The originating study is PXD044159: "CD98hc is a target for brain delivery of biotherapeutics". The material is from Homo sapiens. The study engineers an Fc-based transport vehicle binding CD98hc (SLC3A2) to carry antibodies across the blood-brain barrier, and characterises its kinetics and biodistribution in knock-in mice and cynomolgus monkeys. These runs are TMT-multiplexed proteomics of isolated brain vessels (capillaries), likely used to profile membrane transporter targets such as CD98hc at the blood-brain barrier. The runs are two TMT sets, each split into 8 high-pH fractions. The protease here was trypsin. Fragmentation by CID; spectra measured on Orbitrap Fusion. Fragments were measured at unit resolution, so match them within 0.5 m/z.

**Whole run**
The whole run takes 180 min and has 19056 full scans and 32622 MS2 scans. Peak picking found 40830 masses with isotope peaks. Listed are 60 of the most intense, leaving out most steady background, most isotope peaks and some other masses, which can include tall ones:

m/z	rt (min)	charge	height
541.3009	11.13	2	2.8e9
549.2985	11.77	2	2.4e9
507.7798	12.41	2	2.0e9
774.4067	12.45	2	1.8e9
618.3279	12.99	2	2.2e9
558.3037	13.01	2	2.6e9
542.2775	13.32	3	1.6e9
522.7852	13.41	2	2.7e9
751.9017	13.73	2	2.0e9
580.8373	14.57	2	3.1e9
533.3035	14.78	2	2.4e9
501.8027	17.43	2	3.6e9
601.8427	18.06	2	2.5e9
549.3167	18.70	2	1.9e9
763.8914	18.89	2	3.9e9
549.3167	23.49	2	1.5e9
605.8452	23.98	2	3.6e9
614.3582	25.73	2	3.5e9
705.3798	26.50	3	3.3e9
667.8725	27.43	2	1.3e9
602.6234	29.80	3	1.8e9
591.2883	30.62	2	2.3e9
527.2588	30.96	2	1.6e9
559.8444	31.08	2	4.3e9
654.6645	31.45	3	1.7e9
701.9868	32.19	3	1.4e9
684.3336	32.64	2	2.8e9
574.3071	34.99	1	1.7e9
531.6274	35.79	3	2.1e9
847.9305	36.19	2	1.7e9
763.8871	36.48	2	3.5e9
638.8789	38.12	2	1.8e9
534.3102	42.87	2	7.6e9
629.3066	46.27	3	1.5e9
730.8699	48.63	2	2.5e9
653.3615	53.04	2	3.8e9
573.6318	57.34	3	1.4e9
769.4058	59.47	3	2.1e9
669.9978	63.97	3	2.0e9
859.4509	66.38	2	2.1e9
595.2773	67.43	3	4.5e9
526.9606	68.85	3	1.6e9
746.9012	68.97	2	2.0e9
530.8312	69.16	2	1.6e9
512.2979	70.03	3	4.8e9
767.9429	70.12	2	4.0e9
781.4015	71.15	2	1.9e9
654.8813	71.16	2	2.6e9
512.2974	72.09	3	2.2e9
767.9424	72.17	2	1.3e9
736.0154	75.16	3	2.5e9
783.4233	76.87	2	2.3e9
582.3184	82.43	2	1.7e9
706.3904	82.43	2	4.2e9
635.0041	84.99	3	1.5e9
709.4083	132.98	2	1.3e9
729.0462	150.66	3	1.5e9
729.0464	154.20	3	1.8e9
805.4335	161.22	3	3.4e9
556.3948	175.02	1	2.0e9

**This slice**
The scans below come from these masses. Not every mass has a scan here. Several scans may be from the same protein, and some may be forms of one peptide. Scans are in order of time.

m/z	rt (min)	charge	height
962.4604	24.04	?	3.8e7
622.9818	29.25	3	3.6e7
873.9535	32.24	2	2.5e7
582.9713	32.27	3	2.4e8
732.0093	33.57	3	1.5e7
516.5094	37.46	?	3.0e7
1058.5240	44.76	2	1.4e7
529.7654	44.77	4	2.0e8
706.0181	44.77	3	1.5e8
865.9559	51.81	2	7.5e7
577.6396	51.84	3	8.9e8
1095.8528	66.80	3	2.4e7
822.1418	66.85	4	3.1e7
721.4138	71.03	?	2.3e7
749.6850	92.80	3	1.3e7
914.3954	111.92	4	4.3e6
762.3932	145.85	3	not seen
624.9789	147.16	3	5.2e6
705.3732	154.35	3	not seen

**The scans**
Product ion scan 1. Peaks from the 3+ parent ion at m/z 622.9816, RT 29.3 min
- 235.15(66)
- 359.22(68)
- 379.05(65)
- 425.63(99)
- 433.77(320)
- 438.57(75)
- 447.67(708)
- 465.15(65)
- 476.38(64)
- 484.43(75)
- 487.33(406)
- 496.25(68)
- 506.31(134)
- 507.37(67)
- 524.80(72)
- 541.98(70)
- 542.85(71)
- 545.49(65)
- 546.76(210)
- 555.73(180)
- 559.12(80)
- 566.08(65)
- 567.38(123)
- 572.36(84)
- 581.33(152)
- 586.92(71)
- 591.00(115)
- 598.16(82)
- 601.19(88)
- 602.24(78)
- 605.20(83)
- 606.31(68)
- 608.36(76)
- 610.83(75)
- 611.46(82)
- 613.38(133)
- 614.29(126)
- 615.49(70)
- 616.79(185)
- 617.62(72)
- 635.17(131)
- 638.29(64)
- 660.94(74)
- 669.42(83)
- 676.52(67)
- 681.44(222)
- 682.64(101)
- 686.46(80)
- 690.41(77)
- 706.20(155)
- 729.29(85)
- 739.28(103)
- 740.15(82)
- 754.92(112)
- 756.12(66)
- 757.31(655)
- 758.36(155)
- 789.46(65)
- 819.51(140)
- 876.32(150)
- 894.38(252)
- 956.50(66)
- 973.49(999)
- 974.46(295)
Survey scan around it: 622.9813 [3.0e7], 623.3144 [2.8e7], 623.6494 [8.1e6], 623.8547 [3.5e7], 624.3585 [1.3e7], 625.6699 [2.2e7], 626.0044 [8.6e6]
Peak assignments:
506.31  y4
635.17  y5
706.20  y6
819.51  y7
973.49  y9
487.33  y9 2+
555.73  y10 2+
757.31  b5
894.38  b6
447.67  b6 2+
496.25  b7 2+
524.80  b8 2+
581.33  b9 2+
616.79  b10 2+
681.44  b11 2+
739.28  b5-H2O
572.36  b9-H2O 2+
729.29  a5
754.92  y14 2+ or b12 2+
876.32  y8 or b6-H2O
758.36  b5 iso1
974.46  y9 iso1
Proposed sequence: (tmt)-ESSSHHPGIAEFPSR, probability 0.99

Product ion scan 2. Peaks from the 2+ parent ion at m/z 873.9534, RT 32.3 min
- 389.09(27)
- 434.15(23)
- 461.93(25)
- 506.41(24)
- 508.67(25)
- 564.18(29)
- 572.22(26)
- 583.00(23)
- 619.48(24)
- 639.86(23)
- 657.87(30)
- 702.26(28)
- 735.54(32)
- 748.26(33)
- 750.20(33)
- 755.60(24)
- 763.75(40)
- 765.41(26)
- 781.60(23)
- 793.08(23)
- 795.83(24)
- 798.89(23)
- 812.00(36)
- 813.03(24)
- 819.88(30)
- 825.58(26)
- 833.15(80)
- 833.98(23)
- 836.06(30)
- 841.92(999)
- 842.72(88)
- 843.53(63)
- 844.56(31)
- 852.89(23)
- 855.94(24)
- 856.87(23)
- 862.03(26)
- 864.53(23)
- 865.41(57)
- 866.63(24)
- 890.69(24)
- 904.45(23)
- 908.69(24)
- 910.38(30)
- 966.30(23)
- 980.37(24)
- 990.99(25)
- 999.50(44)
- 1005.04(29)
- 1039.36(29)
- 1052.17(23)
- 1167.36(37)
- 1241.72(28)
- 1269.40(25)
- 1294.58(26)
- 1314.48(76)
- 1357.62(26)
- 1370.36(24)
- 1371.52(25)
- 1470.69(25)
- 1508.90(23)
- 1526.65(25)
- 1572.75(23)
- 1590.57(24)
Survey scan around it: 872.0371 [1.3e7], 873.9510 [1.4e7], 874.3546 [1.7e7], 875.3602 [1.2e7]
Peak assignments:
389.09  y3
999.50  y9
1241.72  y11
506.41  b2
619.48  b3
748.26  b4
904.45  b5
1572.75  b12
Proposed sequence: (tmt)-M(ox)ELERPGGNEITR, probability 0.90

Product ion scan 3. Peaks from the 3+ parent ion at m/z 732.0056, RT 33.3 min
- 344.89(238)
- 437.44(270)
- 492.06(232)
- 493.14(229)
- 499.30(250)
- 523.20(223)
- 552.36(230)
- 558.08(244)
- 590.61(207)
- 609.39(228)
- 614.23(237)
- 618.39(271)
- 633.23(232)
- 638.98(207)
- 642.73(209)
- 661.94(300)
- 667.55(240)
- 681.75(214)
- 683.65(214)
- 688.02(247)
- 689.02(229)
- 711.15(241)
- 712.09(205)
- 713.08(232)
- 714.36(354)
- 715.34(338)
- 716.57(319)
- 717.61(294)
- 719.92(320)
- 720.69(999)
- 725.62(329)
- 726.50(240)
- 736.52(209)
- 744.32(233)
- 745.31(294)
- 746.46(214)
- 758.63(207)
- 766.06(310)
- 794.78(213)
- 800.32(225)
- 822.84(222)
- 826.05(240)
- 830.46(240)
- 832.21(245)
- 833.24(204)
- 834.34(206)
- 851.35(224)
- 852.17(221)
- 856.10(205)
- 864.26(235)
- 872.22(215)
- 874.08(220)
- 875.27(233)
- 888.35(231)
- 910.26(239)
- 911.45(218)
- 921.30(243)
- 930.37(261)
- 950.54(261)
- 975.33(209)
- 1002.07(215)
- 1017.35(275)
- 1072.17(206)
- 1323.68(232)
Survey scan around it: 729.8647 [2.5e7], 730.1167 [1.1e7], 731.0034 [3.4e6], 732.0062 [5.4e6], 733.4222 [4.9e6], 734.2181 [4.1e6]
Peak assignments:
688.02  y7
745.31  y8
832.21  y9
744.32  b6
1017.35  b8
681.75  b12 2+
344.89  b1 or y7 2+
725.62  y15 2+ or b13 2+
Proposed sequence: (tmt)-N(deam)PSSAGSWNSGSSGPGSTGNR, probability 0.20; (tmt)-NPSSAGSWNSGSSGPGSTGNR selected as M+1, probability 0.05; (tmt)-NPSSAGSWN(deam)SGSSGPGSTGNR, probability 0.05

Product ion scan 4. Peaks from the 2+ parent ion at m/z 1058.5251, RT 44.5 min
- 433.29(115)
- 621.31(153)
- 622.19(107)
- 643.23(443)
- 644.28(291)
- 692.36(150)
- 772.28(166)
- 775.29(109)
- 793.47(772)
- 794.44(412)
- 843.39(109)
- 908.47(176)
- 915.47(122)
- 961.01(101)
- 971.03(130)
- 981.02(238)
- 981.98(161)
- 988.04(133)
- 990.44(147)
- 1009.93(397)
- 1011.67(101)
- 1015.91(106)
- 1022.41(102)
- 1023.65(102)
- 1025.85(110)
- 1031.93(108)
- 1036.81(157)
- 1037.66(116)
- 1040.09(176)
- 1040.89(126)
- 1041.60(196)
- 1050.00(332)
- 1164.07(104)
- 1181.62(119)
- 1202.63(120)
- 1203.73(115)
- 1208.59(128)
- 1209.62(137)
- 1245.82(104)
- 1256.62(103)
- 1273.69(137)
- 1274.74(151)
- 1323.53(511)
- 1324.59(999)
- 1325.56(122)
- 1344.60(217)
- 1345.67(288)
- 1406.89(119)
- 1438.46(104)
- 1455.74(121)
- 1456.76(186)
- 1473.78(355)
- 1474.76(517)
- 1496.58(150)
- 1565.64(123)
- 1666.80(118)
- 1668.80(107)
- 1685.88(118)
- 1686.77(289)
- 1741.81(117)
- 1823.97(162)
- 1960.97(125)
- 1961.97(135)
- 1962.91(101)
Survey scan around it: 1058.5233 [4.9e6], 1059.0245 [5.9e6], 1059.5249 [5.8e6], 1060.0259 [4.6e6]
Peak assignments:
433.29  y2
621.31  y4
692.36  y5
793.47  y6
908.47  y7
1202.63  y9
1273.69  y10
1344.60  y11
1473.78  y12
1685.88  y14
990.44  y16 2+
643.23  b5
772.28  b6
1208.59  b10
1323.53  b11
1256.62  y10-NH3
1565.64  b14-NH3
843.39  b7 or y14 2+
794.44  y6 iso1
1203.73  y9 iso1
Proposed sequence: HRHPDEAAFFDTASTGK(tmt), probability 0.99

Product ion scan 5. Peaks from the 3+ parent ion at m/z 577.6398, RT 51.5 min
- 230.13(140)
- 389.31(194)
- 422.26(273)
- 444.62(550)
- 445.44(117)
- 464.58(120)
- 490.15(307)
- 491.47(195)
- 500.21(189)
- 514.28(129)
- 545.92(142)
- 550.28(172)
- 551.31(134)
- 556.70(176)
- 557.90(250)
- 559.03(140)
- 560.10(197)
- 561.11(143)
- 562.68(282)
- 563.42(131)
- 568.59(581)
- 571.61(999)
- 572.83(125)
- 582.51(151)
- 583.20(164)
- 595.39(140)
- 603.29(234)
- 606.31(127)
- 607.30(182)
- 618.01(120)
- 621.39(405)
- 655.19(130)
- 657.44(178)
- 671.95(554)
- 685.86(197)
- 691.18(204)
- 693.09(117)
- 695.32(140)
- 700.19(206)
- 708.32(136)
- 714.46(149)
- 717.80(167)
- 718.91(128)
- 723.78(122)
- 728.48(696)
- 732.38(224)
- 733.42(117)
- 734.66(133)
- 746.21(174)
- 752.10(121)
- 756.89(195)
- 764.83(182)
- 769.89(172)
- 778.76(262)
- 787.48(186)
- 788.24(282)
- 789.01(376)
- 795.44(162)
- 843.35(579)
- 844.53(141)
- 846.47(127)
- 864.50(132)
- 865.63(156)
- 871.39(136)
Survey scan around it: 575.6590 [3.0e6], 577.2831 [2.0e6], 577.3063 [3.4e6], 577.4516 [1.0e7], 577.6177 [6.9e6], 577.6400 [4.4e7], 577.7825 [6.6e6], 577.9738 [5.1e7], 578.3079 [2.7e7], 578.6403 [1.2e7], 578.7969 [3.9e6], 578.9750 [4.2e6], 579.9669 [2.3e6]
Against scan 2, this peptide measures about 15.99 Da lighter. The peaks in common include that scan's y3. Moved by the same mass: that scan's b2 to 490.15, b3 to 603.29, b4 to 732.38.
Peak assignments:
389.31  y3
843.35  y8
422.26  y8 2+
621.39  y11 2+
685.86  y12 2+
490.15  b2
603.29  b3
732.38  b4
444.62  b5 2+
550.28  b8 2+
607.30  b9 2+
671.95  b10 2+
728.48  b11 2+
778.76  b12 2+
871.39  b5-NH3
500.21  y9 2+ or y4-H2O
571.61  parent-H2O 3+
733.42  b4 iso1
844.53  y8 iso1
Proposed sequence: (tmt)-MELERPGGNEITR, probability 0.99

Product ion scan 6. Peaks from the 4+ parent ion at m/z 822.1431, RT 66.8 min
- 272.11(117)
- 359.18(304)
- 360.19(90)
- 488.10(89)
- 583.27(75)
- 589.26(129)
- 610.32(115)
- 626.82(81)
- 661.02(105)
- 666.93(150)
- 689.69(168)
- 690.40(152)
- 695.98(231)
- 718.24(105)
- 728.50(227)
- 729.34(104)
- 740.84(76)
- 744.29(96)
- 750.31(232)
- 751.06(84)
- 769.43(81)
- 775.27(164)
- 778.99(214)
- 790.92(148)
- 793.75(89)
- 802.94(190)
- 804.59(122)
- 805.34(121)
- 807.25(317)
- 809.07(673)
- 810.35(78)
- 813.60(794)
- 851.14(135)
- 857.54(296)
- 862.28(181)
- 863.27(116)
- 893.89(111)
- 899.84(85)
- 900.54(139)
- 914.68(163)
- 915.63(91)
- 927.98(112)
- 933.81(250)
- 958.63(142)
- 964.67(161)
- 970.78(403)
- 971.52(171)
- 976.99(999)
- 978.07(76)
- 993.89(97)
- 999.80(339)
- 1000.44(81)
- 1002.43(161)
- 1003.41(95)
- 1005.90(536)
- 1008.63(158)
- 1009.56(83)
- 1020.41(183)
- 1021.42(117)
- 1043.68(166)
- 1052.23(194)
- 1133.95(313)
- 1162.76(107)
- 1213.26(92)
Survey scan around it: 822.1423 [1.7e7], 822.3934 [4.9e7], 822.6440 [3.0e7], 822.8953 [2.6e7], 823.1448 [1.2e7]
Peak assignments:
272.11  y2
359.18  y3
488.10  y4
589.26  y5
718.24  y6
805.34  y7
862.28  y8
1020.41  y10
728.50  b11 2+
778.99  b12 2+
857.54  b13 2+
914.68  b15 2+
1008.63  b17 2+
1052.23  b18 2+
1133.95  b19 2+
775.27  b20 3+
809.07  b21 3+
1005.90  b27 3+
1002.43  y10-H2O
583.27  y11-H2O 2+
360.19  y3 iso1
863.27  y8 iso1
1003.41  y10-H2O iso1
1021.42  y10 iso1
Proposed sequence: (tmt)-MELERPGGNEITR(cit)GGSTSYGTGSETESPR, probability 0.50; (tmt)-MELERPGGN(deam)EITRGGSTSYGTGSETESPR, probability 0.35
The doubt is over which residue is modified.

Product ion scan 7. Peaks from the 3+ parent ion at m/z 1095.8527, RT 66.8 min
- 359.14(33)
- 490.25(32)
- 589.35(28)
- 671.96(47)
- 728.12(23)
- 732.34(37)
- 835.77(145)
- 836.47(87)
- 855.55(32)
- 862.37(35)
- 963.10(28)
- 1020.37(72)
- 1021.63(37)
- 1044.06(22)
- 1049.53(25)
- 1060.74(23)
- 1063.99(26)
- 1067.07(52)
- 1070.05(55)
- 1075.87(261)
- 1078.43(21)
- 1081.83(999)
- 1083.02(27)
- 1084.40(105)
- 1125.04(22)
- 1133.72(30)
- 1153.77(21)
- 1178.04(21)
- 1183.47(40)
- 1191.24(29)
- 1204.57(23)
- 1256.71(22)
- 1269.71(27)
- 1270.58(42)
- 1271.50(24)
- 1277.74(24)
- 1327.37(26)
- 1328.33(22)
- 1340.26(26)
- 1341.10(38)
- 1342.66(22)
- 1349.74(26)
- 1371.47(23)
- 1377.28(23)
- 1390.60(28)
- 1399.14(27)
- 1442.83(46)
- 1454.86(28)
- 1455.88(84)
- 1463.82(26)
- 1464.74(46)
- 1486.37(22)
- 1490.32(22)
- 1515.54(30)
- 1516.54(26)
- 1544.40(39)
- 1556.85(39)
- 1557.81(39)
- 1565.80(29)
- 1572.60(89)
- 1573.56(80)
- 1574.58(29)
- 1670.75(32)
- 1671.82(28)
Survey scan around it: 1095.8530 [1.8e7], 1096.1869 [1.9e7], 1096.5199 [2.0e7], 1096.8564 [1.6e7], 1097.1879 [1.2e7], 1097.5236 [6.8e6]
Peak assignments:
359.14  y3
589.35  y5
862.37  y8
1020.37  y10
1183.47  y11
1270.58  y12
1371.47  y13
1515.54  y15
1572.60  y16
1277.74  y25 2+
490.25  b2
732.34  b4
1342.66  b10
1556.85  b12
1133.72  b19 2+
1455.88  b26-NH3 2+ or b11
1271.50  y12 iso1
1516.54  y15 iso1
1557.81  b12 iso1
1573.56  y16 iso1
Proposed sequence: (tmt)-MELERPGGNEITR(cit)GGSTSYGTGSETESPR, probability 0.80; (tmt)-MELERPGGNEITRGGSTSYGTGSETESPR selected as M+1, probability 0.05
A deamidated peptide is hard to tell from a heavier isotope of the unmodified one.

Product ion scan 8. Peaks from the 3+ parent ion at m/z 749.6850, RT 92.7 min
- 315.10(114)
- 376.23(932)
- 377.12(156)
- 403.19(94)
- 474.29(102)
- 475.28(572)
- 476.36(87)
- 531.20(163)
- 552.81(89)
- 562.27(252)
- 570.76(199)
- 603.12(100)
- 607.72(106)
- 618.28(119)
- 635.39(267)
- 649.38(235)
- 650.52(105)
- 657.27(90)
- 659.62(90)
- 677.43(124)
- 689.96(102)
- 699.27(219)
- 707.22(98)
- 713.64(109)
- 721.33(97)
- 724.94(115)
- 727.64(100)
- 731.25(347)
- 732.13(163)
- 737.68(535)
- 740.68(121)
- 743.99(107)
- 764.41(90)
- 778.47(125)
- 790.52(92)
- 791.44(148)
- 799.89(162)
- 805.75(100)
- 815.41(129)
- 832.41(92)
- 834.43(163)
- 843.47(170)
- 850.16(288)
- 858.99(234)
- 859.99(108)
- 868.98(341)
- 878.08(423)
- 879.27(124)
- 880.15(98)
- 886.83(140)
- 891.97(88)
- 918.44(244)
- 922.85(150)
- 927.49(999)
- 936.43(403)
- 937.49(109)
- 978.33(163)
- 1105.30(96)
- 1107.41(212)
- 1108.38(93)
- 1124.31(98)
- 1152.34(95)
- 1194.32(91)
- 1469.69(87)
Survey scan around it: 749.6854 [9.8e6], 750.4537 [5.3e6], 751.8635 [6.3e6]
Peak assignments:
376.23  y1
475.28  y2
562.27  y3
649.38  y4
778.47  y5
570.76  y8 2+
635.39  y9 2+
699.27  y10 2+
815.41  y12 2+
858.99  y13 2+
922.85  y14 2+
403.19  b3
531.20  b4
618.28  b5
978.33  b8
1107.41  b9
1194.32  b10
1469.69  b12
799.89  b13 2+
843.47  b14 2+
886.83  b15 2+
936.43  b16 2+
731.25  b6-H2O
834.43  b14-H2O 2+
878.08  b15-H2O 2+
927.49  b16-H2O 2+
377.12  y1 iso1
476.36  y2 iso1
650.52  y4 iso1
732.13  b6-H2O iso1
1108.38  b9 iso1
Proposed sequence: SEWQSMTQESFQESSVK(tmt), probability 0.99

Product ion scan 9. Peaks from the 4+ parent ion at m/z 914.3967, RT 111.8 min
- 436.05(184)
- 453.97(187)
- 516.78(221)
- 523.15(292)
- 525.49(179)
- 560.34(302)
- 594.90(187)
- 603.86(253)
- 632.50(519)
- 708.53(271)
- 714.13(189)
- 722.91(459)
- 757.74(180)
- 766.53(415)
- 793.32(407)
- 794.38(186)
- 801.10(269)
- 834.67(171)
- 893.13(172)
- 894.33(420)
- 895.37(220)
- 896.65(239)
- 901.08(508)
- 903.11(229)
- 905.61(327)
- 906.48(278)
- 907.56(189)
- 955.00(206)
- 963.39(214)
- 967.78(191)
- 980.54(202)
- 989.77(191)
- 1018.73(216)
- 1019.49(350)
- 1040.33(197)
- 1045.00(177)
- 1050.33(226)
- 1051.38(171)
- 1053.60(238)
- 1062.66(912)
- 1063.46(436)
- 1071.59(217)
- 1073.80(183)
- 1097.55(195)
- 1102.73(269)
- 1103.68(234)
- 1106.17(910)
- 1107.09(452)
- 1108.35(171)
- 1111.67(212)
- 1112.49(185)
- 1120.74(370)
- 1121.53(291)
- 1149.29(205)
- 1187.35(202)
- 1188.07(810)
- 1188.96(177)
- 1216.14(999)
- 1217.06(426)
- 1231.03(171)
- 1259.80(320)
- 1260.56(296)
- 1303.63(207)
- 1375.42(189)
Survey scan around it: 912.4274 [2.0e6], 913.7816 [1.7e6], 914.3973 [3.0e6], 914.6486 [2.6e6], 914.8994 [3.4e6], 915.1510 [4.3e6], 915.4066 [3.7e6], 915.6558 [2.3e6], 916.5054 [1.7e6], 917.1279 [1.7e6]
Peak assignments:
436.05  y4
523.15  y5
894.33  y8
1108.35  y10
708.53  y13 2+
1018.73  y18 2+
1062.66  y19 2+
1106.17  y20 2+
1187.35  y21 2+
1216.14  y22 2+
1259.80  y23 2+
1375.42  y26 2+
793.32  b5
963.39  b7
1050.33  b8
989.77  b17 2+
1120.74  b19 2+
1149.29  b20 2+
980.54  b17-H2O 2+
1111.67  b19-H2O 2+
794.38  b5 iso1
895.37  y8 iso1
1051.38  b8 iso1
Proposed sequence: (tmt)-ATEDFLGSSSGYSSEDDYVGYSDVDQQSSSSR, probability 0.99

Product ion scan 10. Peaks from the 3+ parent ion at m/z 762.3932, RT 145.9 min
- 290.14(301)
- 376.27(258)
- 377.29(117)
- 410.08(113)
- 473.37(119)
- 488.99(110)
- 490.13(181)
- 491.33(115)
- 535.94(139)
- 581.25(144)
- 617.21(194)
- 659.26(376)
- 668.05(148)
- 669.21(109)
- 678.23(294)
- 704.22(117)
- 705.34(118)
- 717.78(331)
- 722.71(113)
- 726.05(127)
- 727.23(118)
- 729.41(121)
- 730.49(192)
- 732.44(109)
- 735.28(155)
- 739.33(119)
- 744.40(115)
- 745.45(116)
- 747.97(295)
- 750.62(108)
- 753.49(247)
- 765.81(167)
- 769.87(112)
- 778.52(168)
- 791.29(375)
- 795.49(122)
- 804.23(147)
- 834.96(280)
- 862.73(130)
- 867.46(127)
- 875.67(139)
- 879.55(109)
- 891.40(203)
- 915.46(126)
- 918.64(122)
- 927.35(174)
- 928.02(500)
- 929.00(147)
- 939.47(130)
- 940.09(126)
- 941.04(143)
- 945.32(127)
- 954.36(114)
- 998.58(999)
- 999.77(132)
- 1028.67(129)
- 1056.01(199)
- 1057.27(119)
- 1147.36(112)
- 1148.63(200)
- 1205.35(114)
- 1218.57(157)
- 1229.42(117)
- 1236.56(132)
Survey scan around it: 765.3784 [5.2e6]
Peak assignments:
290.14  y2
617.21  y5
730.49  y6
867.46  y7
954.36  y8
747.97  y13 2+
804.23  y14 2+
678.23  b4
791.29  b5
1218.57  b9
778.52  b12 2+
834.96  b13 2+
891.40  b14 2+
941.04  b15 2+
998.58  b16 2+
1056.01  b17 2+
Proposed sequence: (tmt)-AFDDIPNSELSHLIVDDR, probability 0.99

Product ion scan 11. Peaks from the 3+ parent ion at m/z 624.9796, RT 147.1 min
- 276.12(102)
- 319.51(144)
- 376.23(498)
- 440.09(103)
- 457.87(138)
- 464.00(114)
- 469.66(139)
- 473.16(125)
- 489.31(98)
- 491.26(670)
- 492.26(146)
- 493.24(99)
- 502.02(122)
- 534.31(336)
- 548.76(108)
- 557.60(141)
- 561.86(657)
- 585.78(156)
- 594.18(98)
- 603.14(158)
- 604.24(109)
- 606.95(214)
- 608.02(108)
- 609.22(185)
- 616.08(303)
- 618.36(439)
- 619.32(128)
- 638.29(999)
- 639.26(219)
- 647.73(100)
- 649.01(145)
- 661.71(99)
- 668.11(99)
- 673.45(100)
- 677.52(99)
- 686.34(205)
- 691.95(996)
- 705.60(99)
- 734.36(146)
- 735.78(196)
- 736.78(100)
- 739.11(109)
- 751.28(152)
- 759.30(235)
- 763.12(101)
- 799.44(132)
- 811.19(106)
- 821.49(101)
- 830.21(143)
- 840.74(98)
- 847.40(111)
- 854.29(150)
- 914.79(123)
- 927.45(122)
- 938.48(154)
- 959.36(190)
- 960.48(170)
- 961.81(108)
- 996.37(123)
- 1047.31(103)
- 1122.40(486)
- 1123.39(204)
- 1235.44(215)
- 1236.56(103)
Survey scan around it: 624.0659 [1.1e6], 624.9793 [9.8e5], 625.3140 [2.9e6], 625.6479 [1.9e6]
Peak assignments:
376.23  y1
491.26  y2
638.29  y3
457.87  y5 2+
686.34  y10 2+
799.44  y12 2+
276.12  b3
759.30  b8
959.36  b10
1122.40  b11
561.86  b11 2+
1235.44  b12
618.36  b12 2+
691.95  b13 2+
734.36  y4-NH3
609.22  b12-H2O 2+
751.28  y11 2+ or y4
492.26  y2 iso1
639.26  y3 iso1
1123.39  b11 iso1
1236.56  b12 iso1
Proposed sequence: M(ox)GAPESGLAEYLFDK(tmt), probability 0.98

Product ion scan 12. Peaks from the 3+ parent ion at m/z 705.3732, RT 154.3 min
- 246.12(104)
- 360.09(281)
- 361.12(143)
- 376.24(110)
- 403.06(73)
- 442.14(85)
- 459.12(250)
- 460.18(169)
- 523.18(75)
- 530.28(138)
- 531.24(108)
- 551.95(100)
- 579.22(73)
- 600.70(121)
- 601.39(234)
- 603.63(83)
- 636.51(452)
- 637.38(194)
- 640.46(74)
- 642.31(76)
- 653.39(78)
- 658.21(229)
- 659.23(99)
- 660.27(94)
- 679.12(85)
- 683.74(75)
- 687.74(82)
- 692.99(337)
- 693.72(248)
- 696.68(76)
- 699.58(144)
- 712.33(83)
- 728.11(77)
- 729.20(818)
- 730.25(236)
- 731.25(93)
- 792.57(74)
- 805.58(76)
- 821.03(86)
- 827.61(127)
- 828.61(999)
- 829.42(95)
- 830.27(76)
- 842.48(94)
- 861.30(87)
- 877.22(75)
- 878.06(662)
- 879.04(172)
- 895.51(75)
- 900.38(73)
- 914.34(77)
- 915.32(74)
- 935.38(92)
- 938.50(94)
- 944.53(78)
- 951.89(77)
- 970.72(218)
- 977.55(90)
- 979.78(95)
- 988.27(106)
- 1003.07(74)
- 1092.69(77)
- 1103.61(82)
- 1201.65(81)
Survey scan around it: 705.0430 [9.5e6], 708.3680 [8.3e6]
Peak assignments:
246.12  y2
360.09  y3
459.12  y4
530.28  y5
658.21  y6
729.20  y7
842.48  y8
821.03  y16 2+
988.27  b7
600.70  b9 2+
636.51  b10 2+
692.99  b11 2+
792.57  b13 2+
442.14  y4-NH3
683.74  b11-H2O 2+
659.23  y6 iso1
730.25  y7 iso1
Proposed sequence: (tmt)-NEEDAAELVALAQAVNAR selected as M+1, probability 0.65; (tmt)-N(deam)EEDAAELVALAQAVNAR, probability 0.25

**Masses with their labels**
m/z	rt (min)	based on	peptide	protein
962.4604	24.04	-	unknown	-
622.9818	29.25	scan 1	(tmt)-ESSSHHPGIAEFPSR	FGA
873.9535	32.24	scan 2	(tmt)-M(ox)ELERPGGNEITR	FGA
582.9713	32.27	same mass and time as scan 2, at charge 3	(tmt)-M(ox)ELERPGGNEITR	FGA
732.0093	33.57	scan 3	(tmt)-N(deam)PSSAGSWNSGSSGPGSTGNR (only a guess)	FGA, if the peptide is right
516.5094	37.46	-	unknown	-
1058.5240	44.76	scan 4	HRHPDEAAFFDTASTGK(tmt)	FGA
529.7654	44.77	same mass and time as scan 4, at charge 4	HRHPDEAAFFDTASTGK(tmt)	FGA
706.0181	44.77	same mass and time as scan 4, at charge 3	HRHPDEAAFFDTASTGK(tmt)	FGA
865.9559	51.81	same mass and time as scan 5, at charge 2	(tmt)-MELERPGGNEITR	FGA
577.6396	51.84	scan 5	(tmt)-MELERPGGNEITR	FGA
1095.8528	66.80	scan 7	(tmt)-MELERPGGNEITR(cit)GGSTSYGTGSETESPR (uncertain)	FGA
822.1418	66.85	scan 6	(tmt)-MELERPGGNEITR(cit)GGSTSYGTGSETESPR (only a guess)	FGA, if the peptide is right
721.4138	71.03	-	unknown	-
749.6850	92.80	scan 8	SEWQSMTQESFQESSVK(tmt)	SUN2
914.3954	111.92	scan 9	(tmt)-ATEDFLGSSSGYSSEDDYVGYSDVDQQSSSSR	SUN2
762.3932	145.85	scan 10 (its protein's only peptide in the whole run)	(tmt)-AFDDIPNSELSHLIVDDR	CHST12 (rests on one peptide)
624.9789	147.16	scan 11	M(ox)GAPESGLAEYLFDK(tmt)	FTH1
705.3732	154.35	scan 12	(tmt)-NEEDAAELVALAQAVNAR selected as M+1 (modification uncertain)	UBA1

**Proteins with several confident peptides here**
- Scans 1, 2, 4, 5 and 7: 4 peptides of Fibrinogen alpha chain (FGA, P02671). These scans cover residues 259-287, 511-527 and 559-573 of its 866 residues. Scans 3 and 6 may belong here too.
- Scans 8 and 9: 2 peptides of SUN domain-containing protein 2 (SUN2, Q9UH99). These scans cover residues 123-154 and 393-409 of its 717 residues.